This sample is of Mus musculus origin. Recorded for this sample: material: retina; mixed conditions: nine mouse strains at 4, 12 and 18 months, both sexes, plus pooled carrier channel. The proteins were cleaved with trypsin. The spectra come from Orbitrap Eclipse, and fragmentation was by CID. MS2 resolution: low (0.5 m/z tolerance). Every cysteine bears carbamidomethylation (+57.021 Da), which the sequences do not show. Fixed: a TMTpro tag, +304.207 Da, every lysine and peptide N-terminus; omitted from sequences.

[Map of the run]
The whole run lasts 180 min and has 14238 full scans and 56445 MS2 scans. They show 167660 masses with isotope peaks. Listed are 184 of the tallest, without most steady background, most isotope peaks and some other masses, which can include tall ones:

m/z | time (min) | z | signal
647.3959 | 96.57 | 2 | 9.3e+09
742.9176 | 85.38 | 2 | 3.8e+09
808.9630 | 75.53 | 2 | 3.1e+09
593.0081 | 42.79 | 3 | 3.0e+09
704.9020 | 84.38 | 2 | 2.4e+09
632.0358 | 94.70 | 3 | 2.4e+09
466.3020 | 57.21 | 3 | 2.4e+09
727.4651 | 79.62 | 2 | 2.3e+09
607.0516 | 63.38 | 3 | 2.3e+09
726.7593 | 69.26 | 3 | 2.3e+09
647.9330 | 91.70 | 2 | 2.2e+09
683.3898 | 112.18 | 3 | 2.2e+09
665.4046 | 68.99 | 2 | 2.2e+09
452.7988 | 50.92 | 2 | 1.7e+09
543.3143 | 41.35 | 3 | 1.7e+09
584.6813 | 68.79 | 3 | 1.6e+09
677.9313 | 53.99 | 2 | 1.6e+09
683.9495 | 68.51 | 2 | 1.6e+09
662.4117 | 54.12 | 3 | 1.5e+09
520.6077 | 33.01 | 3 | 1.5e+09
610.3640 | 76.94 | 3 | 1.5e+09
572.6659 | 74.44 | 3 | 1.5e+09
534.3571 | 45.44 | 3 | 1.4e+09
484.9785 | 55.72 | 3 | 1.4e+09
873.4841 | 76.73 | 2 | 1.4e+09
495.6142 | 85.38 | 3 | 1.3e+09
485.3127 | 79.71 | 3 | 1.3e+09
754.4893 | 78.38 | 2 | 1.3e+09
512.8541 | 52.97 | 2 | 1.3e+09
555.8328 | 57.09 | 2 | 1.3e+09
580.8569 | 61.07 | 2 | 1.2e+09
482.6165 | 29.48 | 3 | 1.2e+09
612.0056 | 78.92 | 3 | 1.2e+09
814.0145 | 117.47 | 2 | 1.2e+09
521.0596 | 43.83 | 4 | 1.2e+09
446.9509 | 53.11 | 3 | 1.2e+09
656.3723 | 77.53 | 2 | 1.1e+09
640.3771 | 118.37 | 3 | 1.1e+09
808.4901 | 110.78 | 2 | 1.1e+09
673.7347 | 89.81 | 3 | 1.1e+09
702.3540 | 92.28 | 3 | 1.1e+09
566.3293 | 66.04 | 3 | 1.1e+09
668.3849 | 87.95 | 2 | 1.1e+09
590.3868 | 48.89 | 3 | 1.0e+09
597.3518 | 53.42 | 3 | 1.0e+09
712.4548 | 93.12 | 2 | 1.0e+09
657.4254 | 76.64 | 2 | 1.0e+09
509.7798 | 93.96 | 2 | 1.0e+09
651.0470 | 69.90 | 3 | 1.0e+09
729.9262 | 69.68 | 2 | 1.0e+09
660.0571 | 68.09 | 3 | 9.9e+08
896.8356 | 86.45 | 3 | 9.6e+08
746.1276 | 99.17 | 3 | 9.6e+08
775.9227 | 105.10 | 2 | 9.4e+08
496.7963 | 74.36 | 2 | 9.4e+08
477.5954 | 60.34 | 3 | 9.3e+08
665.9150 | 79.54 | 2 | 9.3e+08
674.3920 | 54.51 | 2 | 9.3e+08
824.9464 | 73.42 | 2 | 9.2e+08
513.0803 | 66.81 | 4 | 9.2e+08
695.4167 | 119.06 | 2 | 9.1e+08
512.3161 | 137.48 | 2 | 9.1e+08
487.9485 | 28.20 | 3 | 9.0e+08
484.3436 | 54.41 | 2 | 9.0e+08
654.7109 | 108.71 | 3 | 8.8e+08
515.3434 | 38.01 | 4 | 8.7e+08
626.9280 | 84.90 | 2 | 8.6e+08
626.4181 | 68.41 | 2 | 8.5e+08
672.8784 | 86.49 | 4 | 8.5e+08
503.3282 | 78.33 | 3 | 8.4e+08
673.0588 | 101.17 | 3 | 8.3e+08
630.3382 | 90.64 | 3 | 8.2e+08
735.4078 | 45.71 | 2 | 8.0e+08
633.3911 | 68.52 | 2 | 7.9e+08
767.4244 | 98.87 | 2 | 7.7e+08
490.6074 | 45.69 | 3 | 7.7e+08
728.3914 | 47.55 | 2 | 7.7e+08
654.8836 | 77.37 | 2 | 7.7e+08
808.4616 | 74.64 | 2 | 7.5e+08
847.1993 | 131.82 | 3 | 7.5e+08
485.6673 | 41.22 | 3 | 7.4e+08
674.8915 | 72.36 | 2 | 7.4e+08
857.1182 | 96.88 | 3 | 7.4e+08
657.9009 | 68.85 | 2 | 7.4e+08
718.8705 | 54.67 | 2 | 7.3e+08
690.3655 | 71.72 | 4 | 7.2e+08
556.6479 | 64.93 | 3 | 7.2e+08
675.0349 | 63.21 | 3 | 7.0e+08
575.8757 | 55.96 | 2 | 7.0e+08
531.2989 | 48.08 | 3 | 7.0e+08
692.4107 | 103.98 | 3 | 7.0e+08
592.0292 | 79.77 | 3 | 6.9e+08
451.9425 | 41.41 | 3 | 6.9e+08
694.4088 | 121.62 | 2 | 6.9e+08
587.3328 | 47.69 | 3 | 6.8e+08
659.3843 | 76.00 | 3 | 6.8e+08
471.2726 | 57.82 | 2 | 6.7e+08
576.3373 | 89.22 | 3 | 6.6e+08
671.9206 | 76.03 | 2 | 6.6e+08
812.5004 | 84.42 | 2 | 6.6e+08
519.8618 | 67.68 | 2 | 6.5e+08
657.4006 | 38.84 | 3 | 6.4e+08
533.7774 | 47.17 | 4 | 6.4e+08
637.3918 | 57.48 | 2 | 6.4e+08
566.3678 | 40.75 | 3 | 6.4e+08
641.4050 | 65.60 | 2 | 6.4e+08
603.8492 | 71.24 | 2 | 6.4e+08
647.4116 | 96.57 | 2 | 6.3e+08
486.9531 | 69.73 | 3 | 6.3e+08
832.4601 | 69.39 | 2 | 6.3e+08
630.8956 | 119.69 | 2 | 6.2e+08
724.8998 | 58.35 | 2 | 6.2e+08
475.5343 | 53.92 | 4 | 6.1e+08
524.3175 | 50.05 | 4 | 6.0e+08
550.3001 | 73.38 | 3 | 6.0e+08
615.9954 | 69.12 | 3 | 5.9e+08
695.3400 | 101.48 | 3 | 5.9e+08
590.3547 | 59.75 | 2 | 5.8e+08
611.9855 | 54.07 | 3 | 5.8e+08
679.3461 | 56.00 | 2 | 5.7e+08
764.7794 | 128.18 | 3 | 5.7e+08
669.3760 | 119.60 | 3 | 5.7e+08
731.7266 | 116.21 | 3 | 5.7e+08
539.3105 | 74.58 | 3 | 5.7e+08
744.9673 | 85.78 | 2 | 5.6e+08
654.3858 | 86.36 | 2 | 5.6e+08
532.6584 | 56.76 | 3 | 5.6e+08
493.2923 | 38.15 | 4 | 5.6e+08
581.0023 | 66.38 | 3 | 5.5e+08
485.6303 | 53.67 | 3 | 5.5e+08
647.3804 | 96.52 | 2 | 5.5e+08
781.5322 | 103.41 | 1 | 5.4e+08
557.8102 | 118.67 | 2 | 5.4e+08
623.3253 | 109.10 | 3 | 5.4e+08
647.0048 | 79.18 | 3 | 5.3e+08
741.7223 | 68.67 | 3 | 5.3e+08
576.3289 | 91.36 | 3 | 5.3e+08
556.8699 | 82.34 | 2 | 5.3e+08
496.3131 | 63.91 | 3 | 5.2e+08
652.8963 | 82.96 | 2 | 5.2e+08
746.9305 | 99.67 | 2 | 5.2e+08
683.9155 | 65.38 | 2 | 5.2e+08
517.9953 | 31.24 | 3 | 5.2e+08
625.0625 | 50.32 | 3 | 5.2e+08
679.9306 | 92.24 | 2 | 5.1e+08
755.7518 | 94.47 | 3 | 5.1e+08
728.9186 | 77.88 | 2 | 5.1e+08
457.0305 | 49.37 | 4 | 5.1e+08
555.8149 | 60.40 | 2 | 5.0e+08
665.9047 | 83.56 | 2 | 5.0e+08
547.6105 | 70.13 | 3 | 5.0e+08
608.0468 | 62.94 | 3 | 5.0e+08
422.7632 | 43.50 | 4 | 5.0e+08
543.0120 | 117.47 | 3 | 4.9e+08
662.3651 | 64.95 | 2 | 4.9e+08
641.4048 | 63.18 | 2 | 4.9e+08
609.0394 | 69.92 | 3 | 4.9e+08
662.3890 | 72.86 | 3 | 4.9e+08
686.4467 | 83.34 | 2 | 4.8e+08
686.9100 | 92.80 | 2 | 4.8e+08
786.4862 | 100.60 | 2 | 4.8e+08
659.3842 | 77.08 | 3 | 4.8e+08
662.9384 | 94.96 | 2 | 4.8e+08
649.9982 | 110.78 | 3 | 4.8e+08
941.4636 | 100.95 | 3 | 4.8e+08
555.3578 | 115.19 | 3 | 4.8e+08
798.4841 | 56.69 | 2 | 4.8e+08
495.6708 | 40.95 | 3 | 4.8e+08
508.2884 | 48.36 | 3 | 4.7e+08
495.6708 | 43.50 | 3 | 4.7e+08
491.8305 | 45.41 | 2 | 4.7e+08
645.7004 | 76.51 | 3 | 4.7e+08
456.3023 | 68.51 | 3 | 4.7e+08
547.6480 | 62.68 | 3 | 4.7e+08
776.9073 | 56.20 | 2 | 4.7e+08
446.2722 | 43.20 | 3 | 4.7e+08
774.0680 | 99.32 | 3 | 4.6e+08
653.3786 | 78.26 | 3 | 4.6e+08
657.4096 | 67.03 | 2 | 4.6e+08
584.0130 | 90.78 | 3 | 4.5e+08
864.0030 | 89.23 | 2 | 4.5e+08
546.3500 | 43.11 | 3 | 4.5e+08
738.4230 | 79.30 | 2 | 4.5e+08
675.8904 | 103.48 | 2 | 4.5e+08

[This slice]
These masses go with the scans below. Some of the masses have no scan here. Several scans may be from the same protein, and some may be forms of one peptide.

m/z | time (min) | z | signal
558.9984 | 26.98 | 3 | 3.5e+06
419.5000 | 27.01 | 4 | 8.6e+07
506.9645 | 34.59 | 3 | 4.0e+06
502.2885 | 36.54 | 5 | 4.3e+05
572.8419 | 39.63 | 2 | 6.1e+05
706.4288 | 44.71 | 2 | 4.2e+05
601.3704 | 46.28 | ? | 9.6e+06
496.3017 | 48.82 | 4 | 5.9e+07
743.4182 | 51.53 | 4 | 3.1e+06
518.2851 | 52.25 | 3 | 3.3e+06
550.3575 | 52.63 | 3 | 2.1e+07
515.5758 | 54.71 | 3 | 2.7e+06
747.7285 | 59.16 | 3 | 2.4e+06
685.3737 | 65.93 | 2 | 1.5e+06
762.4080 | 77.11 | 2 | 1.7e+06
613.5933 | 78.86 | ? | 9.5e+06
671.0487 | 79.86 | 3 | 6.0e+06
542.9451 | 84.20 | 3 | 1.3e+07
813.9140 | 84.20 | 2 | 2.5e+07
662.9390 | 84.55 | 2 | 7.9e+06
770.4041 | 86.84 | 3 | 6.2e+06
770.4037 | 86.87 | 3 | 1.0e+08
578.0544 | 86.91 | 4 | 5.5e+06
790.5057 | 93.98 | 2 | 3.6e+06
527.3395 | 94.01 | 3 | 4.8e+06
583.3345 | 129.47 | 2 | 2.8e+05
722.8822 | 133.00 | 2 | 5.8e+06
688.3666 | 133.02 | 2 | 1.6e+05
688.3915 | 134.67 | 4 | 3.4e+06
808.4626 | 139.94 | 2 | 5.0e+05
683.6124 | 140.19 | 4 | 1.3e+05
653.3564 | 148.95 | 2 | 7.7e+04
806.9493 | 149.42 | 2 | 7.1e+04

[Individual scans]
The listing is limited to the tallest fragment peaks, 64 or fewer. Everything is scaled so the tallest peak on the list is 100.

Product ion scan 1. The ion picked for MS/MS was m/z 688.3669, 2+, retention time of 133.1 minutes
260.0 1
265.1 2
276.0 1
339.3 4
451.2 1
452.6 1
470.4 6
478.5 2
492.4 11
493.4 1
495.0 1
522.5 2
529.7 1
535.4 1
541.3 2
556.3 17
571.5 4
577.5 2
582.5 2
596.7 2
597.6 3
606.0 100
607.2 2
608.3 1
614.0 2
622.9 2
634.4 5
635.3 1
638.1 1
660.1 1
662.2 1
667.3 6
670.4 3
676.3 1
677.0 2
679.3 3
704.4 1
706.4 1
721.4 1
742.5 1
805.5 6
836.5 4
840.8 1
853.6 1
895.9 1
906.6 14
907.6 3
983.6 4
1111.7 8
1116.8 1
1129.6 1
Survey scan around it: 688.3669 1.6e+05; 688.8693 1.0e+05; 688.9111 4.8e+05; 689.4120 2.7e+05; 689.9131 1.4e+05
Peptide call: MVVSDFQVF (prob. 85%); or another sequence or form (prob. 15%)
Protein: Monoglyceride lipase (Mgll, O35678)
Ions assigned: {"634.4": "b3+", "635.3": "b3+ M+1", "836.5": "b5+", "983.6": "b6+", "1111.7": "b7+"}

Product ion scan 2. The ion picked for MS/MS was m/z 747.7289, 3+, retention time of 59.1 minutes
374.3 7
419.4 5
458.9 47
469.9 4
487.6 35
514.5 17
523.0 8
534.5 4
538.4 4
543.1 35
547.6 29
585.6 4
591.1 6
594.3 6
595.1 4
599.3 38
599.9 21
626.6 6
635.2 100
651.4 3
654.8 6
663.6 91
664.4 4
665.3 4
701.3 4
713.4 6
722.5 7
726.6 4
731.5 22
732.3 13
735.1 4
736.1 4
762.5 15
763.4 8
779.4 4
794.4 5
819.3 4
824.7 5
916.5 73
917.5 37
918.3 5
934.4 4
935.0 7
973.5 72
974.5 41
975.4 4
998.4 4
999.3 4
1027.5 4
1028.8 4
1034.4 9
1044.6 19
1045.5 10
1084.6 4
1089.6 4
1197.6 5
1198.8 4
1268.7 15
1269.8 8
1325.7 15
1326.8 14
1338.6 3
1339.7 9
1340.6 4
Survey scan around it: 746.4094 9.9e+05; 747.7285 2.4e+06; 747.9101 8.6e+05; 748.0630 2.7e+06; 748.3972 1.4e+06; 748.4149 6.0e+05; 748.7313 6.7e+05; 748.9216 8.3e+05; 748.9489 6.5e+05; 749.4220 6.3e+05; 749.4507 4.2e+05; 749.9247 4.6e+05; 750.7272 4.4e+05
Peptide call: NQPSPQAGLAGPGPAGYGAAR (prob. 99%)
Protein: Synaptojanin-1 (Synj1, Q8CHC4)
Ions assigned: {"374.3": "y4+", "419.4": "b1+", "458.9": "y10++", "487.6": "y11++", "514.5": "b7++ or y12-NH3++", "523.0": "y12++", "543.1": "b8++", "547.6": "b2+", "594.3": "y6+", "635.2": "b10++", "663.6": "b11++", "713.4": "b4-H2O+", "731.5": "b4+", "762.5": "y8+", "763.4": "y8+ M+1", "819.3": "y9+", "824.7": "b15++", "916.5": "y10+", "917.5": "y10+ M+1", "973.5": "y11+", "974.5": "y11+ M+1", "1034.4": "b20++", "1044.6": "y12+", "1045.5": "y12+ M+1", "1084.6": "b8+", "1268.7": "b10+", "1269.8": "b10+ M+1", "1325.7": "b11+", "1326.8": "b11+ M+1"}

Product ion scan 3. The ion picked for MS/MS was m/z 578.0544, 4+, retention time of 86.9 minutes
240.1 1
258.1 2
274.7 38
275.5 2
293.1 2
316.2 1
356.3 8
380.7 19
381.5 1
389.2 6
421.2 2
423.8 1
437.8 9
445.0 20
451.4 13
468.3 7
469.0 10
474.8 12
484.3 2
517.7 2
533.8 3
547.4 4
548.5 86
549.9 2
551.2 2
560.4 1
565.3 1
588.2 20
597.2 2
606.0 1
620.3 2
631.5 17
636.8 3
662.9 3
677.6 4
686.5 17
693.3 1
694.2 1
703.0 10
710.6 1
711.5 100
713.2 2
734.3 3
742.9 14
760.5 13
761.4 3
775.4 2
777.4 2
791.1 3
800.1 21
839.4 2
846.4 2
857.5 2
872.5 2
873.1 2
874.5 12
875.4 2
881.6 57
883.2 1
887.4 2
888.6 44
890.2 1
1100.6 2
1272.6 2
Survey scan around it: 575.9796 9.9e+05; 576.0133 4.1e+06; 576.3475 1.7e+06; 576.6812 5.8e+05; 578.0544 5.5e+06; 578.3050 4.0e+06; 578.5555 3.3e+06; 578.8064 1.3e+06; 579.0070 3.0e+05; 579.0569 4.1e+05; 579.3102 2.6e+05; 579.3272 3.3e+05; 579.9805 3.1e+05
Peptide call: YYEQPDN[Deamidated]GVLNYPK (prob. 95%)
Protein: Sodium/potassium-transporting ATPase subunit beta-2 (Atp1b2, P14231)
Ions assigned: {"274.7": "y2++", "356.3": "y3++", "380.7": "b3++", "445.0": "b4++", "451.4": "y1+", "468.3": "b1+", "548.5": "y2+", "631.5": "b2+", "636.8": "b8++", "662.9": "y9++", "677.6": "b9-H2O++", "686.5": "b9++", "711.5": "y3+", "742.9": "b10++", "760.5": "b3+", "761.4": "b3+ M+1", "775.4": "y11++", "791.1": "b11-H2O++", "800.1": "b11++", "881.6": "b12++", "888.6": "b4+"}

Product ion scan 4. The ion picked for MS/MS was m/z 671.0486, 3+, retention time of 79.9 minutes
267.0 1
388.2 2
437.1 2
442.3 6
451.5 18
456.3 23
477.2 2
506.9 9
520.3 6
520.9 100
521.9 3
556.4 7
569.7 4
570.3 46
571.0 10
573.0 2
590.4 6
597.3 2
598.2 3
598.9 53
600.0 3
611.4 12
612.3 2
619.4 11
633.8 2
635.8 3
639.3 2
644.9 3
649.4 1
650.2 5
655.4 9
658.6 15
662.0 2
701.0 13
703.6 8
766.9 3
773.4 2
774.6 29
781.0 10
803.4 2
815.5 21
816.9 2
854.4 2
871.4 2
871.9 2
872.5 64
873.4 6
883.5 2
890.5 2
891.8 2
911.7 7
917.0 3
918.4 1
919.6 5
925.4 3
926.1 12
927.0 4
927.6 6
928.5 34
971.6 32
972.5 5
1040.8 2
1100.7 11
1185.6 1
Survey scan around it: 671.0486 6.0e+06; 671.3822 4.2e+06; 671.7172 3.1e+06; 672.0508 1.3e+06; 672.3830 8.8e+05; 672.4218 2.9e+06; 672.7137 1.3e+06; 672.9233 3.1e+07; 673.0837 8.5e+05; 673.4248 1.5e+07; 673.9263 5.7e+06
Peptide call: TALLAHEVGFGCK (prob. 99%)
Protein: Parkinson disease protein 7 homolog (Park7, Q99LX0)
Ions assigned: {"451.5": "y1+", "456.3": "b6++", "520.9": "b7++", "570.3": "b8++", "590.4": "b3+", "598.9": "b9++", "611.4": "y2+", "612.3": "y2+ M+1", "619.4": "y8++", "701.0": "b11++", "703.6": "b4+", "774.6": "b5+", "781.0": "b12++", "815.5": "y4+", "872.5": "y5+", "873.4": "y5+ M+1", "911.7": "b6+", "971.6": "y6+", "972.5": "y6+ M+1", "1040.8": "b7+", "1100.7": "y7+"}

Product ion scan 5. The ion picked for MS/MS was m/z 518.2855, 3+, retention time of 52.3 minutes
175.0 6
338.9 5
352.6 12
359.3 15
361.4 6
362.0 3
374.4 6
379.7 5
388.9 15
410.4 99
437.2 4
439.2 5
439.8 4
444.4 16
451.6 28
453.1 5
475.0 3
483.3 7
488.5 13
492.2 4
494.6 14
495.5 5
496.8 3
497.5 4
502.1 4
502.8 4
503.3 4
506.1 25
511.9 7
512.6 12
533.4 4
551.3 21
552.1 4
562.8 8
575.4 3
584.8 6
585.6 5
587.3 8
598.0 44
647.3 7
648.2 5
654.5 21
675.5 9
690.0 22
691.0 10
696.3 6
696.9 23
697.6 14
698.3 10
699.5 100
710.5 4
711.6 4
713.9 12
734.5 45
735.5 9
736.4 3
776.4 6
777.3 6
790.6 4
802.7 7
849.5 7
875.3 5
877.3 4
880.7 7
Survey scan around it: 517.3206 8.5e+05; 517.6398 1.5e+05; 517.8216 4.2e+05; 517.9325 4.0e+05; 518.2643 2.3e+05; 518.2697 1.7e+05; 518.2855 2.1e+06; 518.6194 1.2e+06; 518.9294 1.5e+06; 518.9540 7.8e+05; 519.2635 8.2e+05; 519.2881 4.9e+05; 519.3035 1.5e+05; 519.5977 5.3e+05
Peptide call: RNEDFVEIAR (prob. 99%)
Protein: Synaptojanin-1 (Synj1, Q8CHC4)
Ions assigned: {"175.0": "y1+", "352.6": "b3++", "359.3": "y3+", "410.4": "b4++", "488.5": "y4+", "512.6": "precursor-H2O+++", "533.4": "b6++", "575.4": "b2+", "587.3": "y5+", "598.0": "b7++", "654.5": "b8++", "690.0": "b9++", "734.5": "y6+", "735.5": "y6+ M+1", "849.5": "y7+"}

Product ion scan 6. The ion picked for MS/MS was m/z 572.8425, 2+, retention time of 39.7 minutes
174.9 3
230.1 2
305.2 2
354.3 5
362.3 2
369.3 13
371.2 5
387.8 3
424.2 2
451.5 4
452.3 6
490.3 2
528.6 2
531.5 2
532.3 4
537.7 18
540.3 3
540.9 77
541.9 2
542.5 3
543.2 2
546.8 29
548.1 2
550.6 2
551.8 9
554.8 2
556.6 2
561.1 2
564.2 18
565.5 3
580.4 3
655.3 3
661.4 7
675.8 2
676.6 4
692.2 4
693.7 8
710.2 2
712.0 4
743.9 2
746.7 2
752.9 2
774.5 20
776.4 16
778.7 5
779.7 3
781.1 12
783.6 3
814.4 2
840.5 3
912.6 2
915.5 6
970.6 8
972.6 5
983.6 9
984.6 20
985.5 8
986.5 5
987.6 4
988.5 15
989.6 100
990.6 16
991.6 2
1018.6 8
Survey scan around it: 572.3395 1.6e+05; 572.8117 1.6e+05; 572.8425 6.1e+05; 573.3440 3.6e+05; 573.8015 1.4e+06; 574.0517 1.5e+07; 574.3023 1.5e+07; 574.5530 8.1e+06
Peptide call: GQGNLPVR (prob. 75%); or another sequence or form (prob. 25%)
Protein: NEDD8-activating enzyme E1 regulatory subunit (Nae1, Q8VBW6), if the peptide is right
Ions assigned: {"354.3": "y3-NH3+", "362.3": "b1+", "371.2": "y3+", "490.3": "b2+", "564.2": "precursor-H2O++", "580.4": "y5-H2O+", "655.3": "y6+", "661.4": "b4+", "774.5": "b5+", "783.6": "y7+", "970.6": "b7+"}

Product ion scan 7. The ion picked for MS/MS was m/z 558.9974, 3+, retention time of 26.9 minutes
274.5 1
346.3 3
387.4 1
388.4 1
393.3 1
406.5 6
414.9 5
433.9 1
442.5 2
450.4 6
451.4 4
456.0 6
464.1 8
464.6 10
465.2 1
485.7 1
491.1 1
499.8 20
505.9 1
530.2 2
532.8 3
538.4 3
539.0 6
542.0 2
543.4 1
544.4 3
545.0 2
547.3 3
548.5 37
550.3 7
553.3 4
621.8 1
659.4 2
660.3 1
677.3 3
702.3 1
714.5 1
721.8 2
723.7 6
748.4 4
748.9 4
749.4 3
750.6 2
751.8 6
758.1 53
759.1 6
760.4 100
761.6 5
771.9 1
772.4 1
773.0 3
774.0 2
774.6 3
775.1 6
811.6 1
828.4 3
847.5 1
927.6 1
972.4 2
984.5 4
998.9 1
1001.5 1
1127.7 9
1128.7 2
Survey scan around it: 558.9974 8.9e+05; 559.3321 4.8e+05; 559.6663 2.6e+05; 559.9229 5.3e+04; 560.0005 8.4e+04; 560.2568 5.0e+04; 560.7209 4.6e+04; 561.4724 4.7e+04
Peptide call: RTEHVAEPK (prob. 99%)
Protein: Protein MGARP (Mgarp, Q8VI64)
Ions assigned: {"346.3": "b3++", "414.9": "b4++", "464.6": "b5++", "499.8": "b6++", "544.4": "b2-H2O+", "548.5": "y2+", "553.3": "precursor-H2O+++", "659.4": "y3-H2O+", "677.3": "y3+", "748.4": "y4+", "828.4": "b4+", "984.5": "y6+", "1127.7": "b7+", "1128.7": "b7+ M+1"}

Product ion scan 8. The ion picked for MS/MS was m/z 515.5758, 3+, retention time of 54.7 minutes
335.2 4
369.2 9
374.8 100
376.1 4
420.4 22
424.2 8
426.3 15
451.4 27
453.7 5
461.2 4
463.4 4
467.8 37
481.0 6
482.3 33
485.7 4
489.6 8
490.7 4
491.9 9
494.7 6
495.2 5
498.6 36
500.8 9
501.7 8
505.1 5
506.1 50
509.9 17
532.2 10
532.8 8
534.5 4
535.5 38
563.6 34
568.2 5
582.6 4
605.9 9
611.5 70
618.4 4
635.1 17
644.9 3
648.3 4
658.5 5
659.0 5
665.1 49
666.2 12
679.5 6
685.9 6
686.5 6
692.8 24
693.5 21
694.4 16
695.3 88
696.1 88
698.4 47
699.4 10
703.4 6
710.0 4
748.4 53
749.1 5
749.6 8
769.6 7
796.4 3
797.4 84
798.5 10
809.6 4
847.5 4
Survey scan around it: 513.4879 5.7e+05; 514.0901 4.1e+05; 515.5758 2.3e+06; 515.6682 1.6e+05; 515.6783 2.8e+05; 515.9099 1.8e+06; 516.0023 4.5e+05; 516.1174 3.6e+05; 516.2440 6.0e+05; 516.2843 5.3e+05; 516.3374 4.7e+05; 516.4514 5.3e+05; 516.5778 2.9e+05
Peptide call: DDYVHEFCR (prob. 99%)
Protein: NEDD8-activating enzyme E1 regulatory subunit (Nae1, Q8VBW6)
Ions assigned: {"335.2": "y2+", "374.8": "y5++", "420.4": "b1+", "424.2": "y6++", "467.8": "b5++", "482.3": "y3+", "506.1": "y7++", "509.9": "precursor-H2O+++", "532.2": "b6++", "535.5": "b2+", "563.6": "y8++", "605.9": "b7++", "611.5": "y4+", "685.9": "b8++", "698.4": "b3+", "699.4": "b3+ M+1", "748.4": "y5+", "797.4": "b4+", "798.5": "b4+ M+1", "847.5": "y6+"}

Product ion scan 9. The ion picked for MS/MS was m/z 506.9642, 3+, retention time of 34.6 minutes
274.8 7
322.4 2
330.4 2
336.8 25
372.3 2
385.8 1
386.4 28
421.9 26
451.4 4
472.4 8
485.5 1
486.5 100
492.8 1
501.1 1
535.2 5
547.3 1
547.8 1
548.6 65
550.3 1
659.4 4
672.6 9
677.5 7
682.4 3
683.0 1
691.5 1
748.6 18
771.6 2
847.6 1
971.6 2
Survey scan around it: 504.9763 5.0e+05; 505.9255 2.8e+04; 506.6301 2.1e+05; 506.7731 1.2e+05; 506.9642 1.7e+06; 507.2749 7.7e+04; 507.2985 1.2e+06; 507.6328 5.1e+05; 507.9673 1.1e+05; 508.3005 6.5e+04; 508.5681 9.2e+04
Relative to scan 7, the neutral mass is about 156.10 Da lighter. Shared peaks include scan 7's y2+, y3+ and y4+. Shifted by that mass, divided by the ion's charge: scan 7's b4+ to 672.6 (b3+ here), b4++ to 336.8 (b3++ here), b5++ to 386.4 (b4++ here), b6++ to 421.9 (b5++ here), b7+ to 971.6 (b6+ here).
Peptide call: TEHVAEPK (prob. 99%)
Protein: Protein MGARP (Mgarp, Q8VI64)
Ions assigned: {"274.8": "y2++", "336.8": "b3++", "372.3": "y7+++", "386.4": "b4++", "421.9": "b5++", "451.4": "y1+", "486.5": "b6++", "548.6": "y2+", "659.4": "y3-H2O+", "672.6": "b3+", "677.5": "y3+", "748.6": "y4+", "771.6": "b4+", "847.6": "y5+", "971.6": "b6+"}

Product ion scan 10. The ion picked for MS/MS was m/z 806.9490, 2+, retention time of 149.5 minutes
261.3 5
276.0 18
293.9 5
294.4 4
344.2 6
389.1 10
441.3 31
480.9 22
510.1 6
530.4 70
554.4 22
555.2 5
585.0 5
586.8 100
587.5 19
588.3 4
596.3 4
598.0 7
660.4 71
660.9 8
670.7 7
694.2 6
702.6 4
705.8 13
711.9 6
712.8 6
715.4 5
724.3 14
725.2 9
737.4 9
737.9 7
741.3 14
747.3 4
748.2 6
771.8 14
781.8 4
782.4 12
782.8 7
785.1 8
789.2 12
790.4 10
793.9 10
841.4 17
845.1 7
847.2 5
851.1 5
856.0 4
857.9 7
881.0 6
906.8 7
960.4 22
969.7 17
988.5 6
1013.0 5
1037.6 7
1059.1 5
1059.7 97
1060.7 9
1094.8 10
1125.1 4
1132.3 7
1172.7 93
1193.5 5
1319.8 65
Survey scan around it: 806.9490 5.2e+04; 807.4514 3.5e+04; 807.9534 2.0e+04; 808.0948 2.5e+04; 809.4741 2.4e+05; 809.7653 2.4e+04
Peptide call: VQEADLVIFQF (prob. 99%)
Protein: Ribosyldihydronicotinamide dehydrogenase [quinone] (Nqo2, Q9JI75)
Ions assigned: {"441.3": "y3+", "554.4": "y4+", "715.4": "b4-NH3+", "960.4": "b6+", "1059.7": "b7+", "1060.7": "b7+ M+1", "1172.7": "b8+", "1319.8": "b9+"}

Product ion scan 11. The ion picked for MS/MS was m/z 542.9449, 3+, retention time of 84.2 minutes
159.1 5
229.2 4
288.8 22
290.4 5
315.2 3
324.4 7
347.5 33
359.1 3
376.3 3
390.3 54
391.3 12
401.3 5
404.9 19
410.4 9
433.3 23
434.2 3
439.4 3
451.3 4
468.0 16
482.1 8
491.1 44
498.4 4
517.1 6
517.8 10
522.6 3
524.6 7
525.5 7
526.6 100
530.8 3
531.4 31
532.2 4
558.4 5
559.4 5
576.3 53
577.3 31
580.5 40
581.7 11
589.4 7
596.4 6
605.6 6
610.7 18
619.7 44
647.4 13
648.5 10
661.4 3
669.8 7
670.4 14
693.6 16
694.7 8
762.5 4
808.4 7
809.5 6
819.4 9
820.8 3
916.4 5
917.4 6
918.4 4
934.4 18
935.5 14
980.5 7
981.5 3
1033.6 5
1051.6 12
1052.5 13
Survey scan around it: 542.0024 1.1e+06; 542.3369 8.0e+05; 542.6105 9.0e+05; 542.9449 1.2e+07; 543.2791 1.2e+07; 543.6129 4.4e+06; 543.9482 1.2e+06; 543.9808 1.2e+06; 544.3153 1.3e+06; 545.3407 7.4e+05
Peptide call: QFLDGDAWTNR (prob. 99%)
Protein: Calreticulin (Calr, P14211)
Ions assigned: {"159.1": "W immonium", "288.8": "y4++", "315.2": "y5-H2O++", "324.4": "y5++", "347.5": "b3++", "390.3": "y3+", "391.3": "y3+ M+1", "404.9": "b4++", "410.4": "y7++", "433.3": "b1+ or b5++", "468.0": "y8++", "491.1": "b6++", "517.8": "b7-H2O++ or b7-NH3++", "526.6": "b7++", "558.4": "y4-H2O+", "576.3": "y4+", "580.5": "b2+", "619.7": "b8++", "647.4": "y5+", "693.6": "b3+", "694.7": "b3+ M+1", "762.5": "y6+", "808.4": "b4+", "819.4": "y7+", "916.4": "y8-H2O+", "917.4": "y8-NH3+", "918.4": "y8-NH3+ M+1", "934.4": "y8+", "980.5": "b6+", "981.5": "b6+ M+1", "1033.6": "b7-H2O+", "1051.6": "b7+"}

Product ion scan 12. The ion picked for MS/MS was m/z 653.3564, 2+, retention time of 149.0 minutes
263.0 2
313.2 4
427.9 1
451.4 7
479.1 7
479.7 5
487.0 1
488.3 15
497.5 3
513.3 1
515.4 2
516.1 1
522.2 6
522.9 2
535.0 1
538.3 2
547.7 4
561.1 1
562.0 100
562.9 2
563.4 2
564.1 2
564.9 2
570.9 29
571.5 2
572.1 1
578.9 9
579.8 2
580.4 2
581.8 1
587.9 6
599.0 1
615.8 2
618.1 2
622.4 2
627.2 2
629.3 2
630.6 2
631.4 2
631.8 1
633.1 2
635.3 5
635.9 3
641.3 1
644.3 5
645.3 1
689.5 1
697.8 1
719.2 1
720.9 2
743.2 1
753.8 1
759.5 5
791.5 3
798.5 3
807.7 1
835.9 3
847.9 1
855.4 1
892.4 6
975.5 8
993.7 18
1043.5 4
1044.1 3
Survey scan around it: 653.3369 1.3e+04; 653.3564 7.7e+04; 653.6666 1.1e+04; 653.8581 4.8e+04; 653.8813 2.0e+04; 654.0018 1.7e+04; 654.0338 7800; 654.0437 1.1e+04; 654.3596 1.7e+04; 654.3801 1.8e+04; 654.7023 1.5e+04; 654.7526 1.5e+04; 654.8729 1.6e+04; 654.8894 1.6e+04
Peptide call: IEPFTTFF (prob. 50%); or another sequence or form (prob. 50%)
Protein: Neurobeachin (Nbea, Q9EPN1), if the peptide is right
Ions assigned: {"313.2": "y2+", "515.4": "y4+", "759.5": "y6+", "791.5": "b4+", "892.4": "b5+", "975.5": "b6-H2O+", "993.7": "b6+"}

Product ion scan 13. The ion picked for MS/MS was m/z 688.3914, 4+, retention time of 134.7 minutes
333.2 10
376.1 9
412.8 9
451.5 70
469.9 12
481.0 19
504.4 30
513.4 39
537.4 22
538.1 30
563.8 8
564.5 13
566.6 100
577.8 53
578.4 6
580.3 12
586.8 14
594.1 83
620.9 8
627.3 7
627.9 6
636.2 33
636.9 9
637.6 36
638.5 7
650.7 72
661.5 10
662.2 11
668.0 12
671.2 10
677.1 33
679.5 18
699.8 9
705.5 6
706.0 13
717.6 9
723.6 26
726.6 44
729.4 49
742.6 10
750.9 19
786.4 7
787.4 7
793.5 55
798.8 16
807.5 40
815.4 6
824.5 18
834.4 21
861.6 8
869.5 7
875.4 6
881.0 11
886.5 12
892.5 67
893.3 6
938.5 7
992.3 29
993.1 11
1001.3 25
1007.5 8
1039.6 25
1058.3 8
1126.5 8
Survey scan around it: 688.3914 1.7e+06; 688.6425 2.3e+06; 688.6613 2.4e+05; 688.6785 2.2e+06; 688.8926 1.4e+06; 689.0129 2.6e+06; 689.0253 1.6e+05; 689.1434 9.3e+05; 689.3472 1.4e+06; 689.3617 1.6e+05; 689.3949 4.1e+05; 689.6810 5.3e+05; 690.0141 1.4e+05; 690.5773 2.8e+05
Peptide call: QEAIDVLLLGNTLNSDLADK (prob. 90%)
Protein: Synaptojanin-1 (Synj1, Q8CHC4)
Ions assigned: {"376.1": "y4++", "451.5": "y1+", "566.6": "y2+", "637.6": "y3+", "638.5": "y3+ M+1", "726.6": "y11++", "750.9": "y4+", "834.4": "b13-H2O++", "861.6": "b5+", "992.3": "b16-H2O++", "1001.3": "b16++"}

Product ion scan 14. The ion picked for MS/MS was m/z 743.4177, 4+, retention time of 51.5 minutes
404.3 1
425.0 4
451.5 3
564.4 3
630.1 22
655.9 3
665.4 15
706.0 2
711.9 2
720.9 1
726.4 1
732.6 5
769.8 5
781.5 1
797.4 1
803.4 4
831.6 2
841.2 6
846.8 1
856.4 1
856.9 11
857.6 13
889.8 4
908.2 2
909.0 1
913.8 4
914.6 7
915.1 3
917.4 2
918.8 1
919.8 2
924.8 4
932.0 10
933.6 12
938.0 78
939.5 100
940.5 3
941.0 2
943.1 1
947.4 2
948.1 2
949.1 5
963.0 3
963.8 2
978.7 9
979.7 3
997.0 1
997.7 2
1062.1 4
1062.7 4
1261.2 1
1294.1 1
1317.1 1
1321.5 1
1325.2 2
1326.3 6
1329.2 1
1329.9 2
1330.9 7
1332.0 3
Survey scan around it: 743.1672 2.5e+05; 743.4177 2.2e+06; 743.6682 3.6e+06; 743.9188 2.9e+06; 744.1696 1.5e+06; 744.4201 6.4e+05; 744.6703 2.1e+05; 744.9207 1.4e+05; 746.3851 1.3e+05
Peptide call: VCAGRPTPDSQSKPSETLK (prob. 99%)
Protein: Synaptojanin-1 (Synj1, Q8CHC4)
Ions assigned: {"425.0": "b5++", "451.5": "y1+", "630.1": "b9++", "665.4": "y3+ or b13+++", "831.6": "b5-NH3+", "856.9": "y18+++ or y10++", "914.6": "y11++", "963.0": "y12++", "978.7": "y6+", "979.7": "y6+ M+1", "1062.1": "y14++"}

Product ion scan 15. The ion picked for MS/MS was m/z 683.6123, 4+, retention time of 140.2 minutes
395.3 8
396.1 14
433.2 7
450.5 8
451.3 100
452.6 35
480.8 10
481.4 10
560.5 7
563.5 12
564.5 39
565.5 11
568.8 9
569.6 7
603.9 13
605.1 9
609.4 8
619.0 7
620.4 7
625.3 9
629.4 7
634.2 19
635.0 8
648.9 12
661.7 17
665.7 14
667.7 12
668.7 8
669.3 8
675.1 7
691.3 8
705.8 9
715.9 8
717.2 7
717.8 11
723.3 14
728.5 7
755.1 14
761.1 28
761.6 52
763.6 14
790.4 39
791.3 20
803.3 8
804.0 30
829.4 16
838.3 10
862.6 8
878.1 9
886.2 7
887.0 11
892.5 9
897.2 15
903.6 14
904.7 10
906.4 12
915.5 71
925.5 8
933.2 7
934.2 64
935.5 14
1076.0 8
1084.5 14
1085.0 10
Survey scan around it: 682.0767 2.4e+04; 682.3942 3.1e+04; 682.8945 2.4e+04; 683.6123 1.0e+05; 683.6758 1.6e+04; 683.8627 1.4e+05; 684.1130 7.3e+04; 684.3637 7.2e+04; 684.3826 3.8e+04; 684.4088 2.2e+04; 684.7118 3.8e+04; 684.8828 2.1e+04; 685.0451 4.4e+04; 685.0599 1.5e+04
Peptide call: GDTLVLGDMDGNLNFWDLK (prob. 99%)
Protein: WD repeat-containing protein 11 (Wdr11, Q8K1X1)
Ions assigned: {"451.3": "y1+", "560.5": "b3-H2O+", "564.5": "y2+", "565.5": "y2+ M+1", "603.9": "b9++", "620.4": "y7++", "661.7": "b10++", "691.3": "b4+", "705.8": "y9++", "763.6": "y10++", "790.4": "b5+", "791.3": "b5+ M+1", "903.6": "b6+", "904.7": "b6+ M+1", "934.2": "b15++", "1084.5": "b17++"}

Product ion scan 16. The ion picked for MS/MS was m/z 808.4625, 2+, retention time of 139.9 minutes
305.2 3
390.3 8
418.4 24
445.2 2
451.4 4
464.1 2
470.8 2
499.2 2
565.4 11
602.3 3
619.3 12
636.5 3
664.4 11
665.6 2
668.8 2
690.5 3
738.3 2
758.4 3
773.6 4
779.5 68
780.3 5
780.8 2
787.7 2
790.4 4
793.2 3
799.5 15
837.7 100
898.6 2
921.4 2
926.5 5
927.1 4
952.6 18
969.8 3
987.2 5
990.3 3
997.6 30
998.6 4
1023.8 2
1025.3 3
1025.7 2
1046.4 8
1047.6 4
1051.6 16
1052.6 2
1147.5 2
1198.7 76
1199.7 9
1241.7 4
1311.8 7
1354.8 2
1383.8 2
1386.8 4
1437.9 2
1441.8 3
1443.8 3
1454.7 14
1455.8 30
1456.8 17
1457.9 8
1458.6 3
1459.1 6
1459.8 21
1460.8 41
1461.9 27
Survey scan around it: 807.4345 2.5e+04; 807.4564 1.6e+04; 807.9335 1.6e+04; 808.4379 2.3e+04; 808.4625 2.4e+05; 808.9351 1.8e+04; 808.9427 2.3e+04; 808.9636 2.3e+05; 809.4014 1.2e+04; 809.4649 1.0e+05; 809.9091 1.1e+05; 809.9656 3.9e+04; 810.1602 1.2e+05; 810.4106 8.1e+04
Peptide call: IFVDFAPFLSR (prob. 99%)
Protein: Neurobeachin (Nbea, Q9EPN1) (or a close relative)
Ions assigned: {"390.3": "a1+", "418.4": "b1+", "565.4": "b2+", "602.3": "y5-NH3+", "619.3": "y5+", "636.5": "a3+", "664.4": "b3+", "665.6": "b3+ M+1", "690.5": "y6+", "779.5": "b4+", "780.3": "b4+ M+1", "799.5": "precursor-H2O++", "837.7": "y7+", "898.6": "a5+", "926.5": "b5+", "952.6": "y8+", "997.6": "b6+", "998.6": "b6+ M+1", "1051.6": "y9+", "1052.6": "y9+ M+1", "1198.7": "y10+", "1199.7": "y10+ M+1", "1241.7": "b8+", "1354.8": "b9+", "1441.8": "b10+"}

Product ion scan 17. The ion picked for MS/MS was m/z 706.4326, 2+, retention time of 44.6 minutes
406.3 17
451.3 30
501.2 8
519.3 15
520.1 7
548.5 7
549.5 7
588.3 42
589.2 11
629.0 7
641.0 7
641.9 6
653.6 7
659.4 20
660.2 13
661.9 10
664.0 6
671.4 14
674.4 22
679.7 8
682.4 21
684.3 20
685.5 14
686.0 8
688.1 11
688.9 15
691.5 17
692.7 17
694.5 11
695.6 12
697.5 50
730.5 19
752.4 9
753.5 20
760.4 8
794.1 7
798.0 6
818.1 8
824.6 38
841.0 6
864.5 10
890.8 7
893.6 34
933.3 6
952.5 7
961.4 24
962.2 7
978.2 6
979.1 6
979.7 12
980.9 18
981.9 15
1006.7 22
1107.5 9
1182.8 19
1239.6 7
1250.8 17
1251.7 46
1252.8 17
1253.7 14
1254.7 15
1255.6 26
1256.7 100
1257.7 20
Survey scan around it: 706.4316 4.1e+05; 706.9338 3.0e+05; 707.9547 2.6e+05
Peptide call: TIYAAHK (prob. 99%)
Protein: Synaptojanin-1 (Synj1, Q8CHC4)
Ions assigned: {"406.3": "b1+", "451.3": "y1+", "501.2": "b2-H2O+", "519.3": "b2+", "588.3": "y2+", "589.2": "y2+ M+1", "659.4": "y3+", "682.4": "b3+", "697.5": "precursor-H2O++", "730.5": "y4+", "753.5": "b4+", "824.6": "b5+", "893.6": "y5+", "961.4": "b6+", "1006.7": "y6+"}

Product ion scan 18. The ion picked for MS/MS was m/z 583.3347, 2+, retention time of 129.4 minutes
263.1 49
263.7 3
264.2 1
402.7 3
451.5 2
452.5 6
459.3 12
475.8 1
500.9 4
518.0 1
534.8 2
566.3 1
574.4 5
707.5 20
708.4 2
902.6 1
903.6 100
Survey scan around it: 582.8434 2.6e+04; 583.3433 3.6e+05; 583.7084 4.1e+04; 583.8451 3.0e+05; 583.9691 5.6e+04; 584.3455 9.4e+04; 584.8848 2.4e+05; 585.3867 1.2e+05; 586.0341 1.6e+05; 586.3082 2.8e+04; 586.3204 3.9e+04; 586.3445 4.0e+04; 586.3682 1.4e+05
Peptide call: LSAMPVPF (prob. 70%); or another sequence or form (prob. 30%)
Protein: High mobility group nucleosome-binding domain-containing protein 5 (Hmgn5, Q9JL35), if the peptide is right
Ions assigned: {"263.1": "y2+", "459.3": "y4+", "574.4": "precursor-H2O++", "707.5": "b4+", "708.4": "b4+ M+1", "903.6": "b6+"}

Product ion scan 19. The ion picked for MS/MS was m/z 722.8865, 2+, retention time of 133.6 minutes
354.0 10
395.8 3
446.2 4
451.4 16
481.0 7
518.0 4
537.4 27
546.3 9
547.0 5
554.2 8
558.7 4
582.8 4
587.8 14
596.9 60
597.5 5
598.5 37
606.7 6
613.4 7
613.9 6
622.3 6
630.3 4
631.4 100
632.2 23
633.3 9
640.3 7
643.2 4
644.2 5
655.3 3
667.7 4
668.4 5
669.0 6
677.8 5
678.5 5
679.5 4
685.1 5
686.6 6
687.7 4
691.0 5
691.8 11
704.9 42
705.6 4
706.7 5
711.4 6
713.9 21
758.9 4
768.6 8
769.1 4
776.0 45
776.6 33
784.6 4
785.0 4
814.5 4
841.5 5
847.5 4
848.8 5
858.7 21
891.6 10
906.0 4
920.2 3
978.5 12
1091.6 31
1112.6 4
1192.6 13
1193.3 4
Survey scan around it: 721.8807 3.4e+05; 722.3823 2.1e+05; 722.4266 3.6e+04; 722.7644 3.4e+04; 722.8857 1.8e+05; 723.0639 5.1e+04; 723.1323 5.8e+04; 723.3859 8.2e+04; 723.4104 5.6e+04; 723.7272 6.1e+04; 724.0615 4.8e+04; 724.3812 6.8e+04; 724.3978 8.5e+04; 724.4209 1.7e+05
Peptide call: GIEWTSLTSF (prob. 90%)
Protein: WD repeat-containing protein 11 (Wdr11, Q8K1X1)
Ions assigned: {"354.0": "y3+", "554.2": "y5+", "655.3": "y6+", "713.9": "precursor-H2O++", "841.5": "y7+", "891.6": "b5+", "978.5": "b6+", "1091.6": "b7+", "1192.6": "b8+"}

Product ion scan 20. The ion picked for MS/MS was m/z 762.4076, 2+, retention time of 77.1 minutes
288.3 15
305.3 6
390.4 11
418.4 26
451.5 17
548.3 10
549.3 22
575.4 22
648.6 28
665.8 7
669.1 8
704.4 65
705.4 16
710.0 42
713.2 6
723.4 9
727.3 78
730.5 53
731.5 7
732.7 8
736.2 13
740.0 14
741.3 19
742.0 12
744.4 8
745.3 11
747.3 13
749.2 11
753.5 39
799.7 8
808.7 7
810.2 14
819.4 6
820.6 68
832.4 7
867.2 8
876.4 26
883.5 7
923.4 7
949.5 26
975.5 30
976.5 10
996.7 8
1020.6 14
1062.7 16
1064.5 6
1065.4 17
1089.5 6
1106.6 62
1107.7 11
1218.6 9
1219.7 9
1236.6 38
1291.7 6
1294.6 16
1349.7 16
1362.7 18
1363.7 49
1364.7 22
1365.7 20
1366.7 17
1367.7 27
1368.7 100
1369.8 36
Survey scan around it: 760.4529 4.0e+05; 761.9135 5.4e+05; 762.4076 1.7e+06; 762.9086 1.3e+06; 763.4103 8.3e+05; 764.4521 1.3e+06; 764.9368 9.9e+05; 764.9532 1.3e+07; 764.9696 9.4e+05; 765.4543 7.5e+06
Peptide call: LMVGDEASELR (prob. 99%)
Protein: Actin-related protein 2 (Actr2, P61161)
Ions assigned: {"288.3": "y2+", "390.4": "a1+", "418.4": "b1+", "549.3": "b2+", "575.4": "y5+", "648.6": "b3+", "704.4": "y6+", "705.4": "y6+ M+1", "753.5": "precursor-H2O++", "819.4": "y7+", "820.6": "b5+", "876.4": "y8+", "949.5": "b6+", "975.5": "y9+", "976.5": "y9+ M+1", "1020.6": "b7+", "1089.5": "y10-NH3+", "1106.6": "y10+", "1107.7": "b8+", "1218.6": "b9-H2O+", "1236.6": "b9+", "1349.7": "b10+"}

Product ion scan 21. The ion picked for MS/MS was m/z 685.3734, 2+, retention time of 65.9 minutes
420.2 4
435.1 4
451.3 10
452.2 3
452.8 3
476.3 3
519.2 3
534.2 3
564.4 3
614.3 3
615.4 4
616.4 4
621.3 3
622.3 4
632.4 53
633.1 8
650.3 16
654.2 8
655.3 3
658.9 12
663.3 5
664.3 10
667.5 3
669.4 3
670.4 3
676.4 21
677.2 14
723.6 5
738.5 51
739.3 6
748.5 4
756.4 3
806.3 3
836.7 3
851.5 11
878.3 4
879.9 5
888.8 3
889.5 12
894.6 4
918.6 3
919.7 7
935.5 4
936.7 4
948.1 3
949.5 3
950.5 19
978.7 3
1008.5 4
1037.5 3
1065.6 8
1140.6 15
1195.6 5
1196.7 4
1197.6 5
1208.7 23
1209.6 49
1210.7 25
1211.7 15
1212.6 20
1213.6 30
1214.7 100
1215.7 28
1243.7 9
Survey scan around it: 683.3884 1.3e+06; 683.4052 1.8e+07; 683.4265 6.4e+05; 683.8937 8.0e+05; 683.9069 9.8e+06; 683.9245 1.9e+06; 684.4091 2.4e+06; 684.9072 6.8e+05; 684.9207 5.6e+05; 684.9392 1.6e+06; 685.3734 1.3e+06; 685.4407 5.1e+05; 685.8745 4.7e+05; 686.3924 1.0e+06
Peptide call: GNFDIVSGTR (prob. 99%)
Protein: Dolichol-phosphate mannosyltransferase subunit 1 (Dpm1, O70152)
Ions assigned: {"420.2": "y4+", "476.3": "b2+", "614.3": "y6-H2O+", "615.4": "y6-NH3+", "632.4": "y6+", "676.4": "precursor-H2O++", "738.5": "b4+", "851.5": "b5+", "894.6": "y8+", "950.5": "b6+", "1008.5": "y9+", "1037.5": "b7+", "1195.6": "b9+", "1196.7": "b9+ M+1"}

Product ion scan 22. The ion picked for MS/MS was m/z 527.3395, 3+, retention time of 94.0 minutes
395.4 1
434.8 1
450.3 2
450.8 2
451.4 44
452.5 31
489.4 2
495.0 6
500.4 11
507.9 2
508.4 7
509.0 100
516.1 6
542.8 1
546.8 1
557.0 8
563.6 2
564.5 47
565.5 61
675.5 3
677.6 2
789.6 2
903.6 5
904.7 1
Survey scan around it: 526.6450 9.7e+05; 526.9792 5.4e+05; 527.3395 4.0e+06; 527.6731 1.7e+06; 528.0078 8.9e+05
Peptide call: FLE[Dehydrated]LVQLK (prob. 90%); or AIWDLILK (prob. 5%)
Another sequence also explains some of the peaks.
Protein: Phosphoinositide 3-kinase regulatory subunit 4 (Pik3r4, Q8VD65)
Ions assigned for the first candidate: {"451.4": "y1+", "508.4": "y6++", "509.0": "b6++", "564.5": "y2+", "565.5": "b2+ or b7++", "675.5": "y3-NH3+", "789.6": "b4+"}

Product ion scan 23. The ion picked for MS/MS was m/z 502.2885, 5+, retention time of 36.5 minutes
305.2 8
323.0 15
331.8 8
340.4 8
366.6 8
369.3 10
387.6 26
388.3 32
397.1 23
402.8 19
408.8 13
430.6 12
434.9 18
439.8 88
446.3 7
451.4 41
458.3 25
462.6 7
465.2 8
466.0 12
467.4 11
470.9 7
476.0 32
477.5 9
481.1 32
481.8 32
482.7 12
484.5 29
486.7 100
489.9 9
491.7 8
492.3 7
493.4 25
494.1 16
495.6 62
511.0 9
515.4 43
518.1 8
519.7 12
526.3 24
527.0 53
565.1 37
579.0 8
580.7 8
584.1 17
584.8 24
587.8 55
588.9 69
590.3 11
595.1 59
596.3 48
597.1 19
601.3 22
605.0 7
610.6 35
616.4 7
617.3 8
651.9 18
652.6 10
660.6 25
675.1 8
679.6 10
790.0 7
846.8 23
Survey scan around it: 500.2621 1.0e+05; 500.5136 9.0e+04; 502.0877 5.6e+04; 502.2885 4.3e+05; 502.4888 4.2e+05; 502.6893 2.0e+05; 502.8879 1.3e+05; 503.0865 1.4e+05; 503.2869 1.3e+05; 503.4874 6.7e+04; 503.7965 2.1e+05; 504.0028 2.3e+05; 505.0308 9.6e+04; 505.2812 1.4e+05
Peptide call: KPGCHQYVIHNNK (prob. 99%)
Protein: Insulin receptor (Insr, P15208)
Ions assigned: {"340.4": "y3++", "369.3": "b1++", "439.8": "b6+++", "446.3": "b3++", "451.4": "y1+", "526.3": "b4++", "565.1": "y2+ or b9+++", "595.1": "b5++", "610.6": "b10+++", "660.6": "y8++", "679.6": "y3+", "790.0": "b8++", "846.8": "b9++"}

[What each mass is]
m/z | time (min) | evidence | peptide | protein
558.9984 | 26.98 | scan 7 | RTEHVAEPK | Mgarp
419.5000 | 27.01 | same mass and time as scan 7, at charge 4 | RTEHVAEPK | Mgarp
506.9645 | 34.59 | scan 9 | TEHVAEPK | Mgarp
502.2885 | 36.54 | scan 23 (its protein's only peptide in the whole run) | KPGCHQYVIHNNK | Insr (rests on one peptide)
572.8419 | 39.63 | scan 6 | GQGNLPVR (uncertain) | Nae1, if the peptide is right
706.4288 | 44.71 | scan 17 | TIYAAHK | Synj1
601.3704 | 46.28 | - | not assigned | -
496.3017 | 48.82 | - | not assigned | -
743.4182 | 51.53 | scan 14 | VCAGRPTPDSQSKPSETLK | Synj1
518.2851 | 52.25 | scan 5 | RNEDFVEIAR | Synj1
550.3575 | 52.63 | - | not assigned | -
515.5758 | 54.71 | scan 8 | DDYVHEFCR | Nae1
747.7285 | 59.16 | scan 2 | NQPSPQAGLAGPGPAGYGAAR | Synj1
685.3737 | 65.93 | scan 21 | GNFDIVSGTR | Dpm1
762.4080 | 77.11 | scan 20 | LMVGDEASELR | Actr2
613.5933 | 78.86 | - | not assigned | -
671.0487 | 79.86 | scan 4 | TALLAHEVGFGCK | Park7
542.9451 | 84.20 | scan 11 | QFLDGDAWTNR | Calr
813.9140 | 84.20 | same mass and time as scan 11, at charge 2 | QFLDGDAWTNR | Calr
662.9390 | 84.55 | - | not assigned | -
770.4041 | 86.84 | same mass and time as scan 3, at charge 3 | YYEQPDN[Deamidated]GVLNYPK | Atp1b2
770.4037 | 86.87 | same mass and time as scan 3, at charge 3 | YYEQPDN[Deamidated]GVLNYPK | Atp1b2
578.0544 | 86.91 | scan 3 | YYEQPDN[Deamidated]GVLNYPK | Atp1b2
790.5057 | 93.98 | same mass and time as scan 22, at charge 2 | FLE[Dehydrated]LVQLK | Pik3r4
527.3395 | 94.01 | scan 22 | FLE[Dehydrated]LVQLK | Pik3r4
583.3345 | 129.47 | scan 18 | LSAMPVPF (uncertain) | Hmgn5, if the peptide is right
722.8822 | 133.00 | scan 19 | GIEWTSLTSF | Wdr11
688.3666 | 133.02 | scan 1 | MVVSDFQVF | Mgll
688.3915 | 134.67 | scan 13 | QEAIDVLLLGNTLNSDLADK | Synj1
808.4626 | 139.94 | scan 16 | IFVDFAPFLSR | Nbea (or a close relative)
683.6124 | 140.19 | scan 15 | GDTLVLGDMDGNLNFWDLK | Wdr11
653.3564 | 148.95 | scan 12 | IEPFTTFF (only a guess) | Nbea, if the peptide is right
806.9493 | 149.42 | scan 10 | VQEADLVIFQF | Nqo2

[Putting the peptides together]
- Scans 2, 5, 13, 14 and 17: 5 peptides of Synaptojanin-1 (Synj1, Q8CHC4). These scans cover residues 191-197, 473-492, 700-709, 1172-1192 and 1211-1229 of its 1574 residues.
- Scans 7 and 9: 2 peptides of Protein MGARP (Mgarp, Q8VI64). These scans cover residues 74-82 of its 283 residues.
- Scans 15 and 19: 2 peptides of WD repeat-containing protein 11 (Wdr11, Q8K1X1). These scans cover residues 519-528 and 719-737 of its 1223 residues.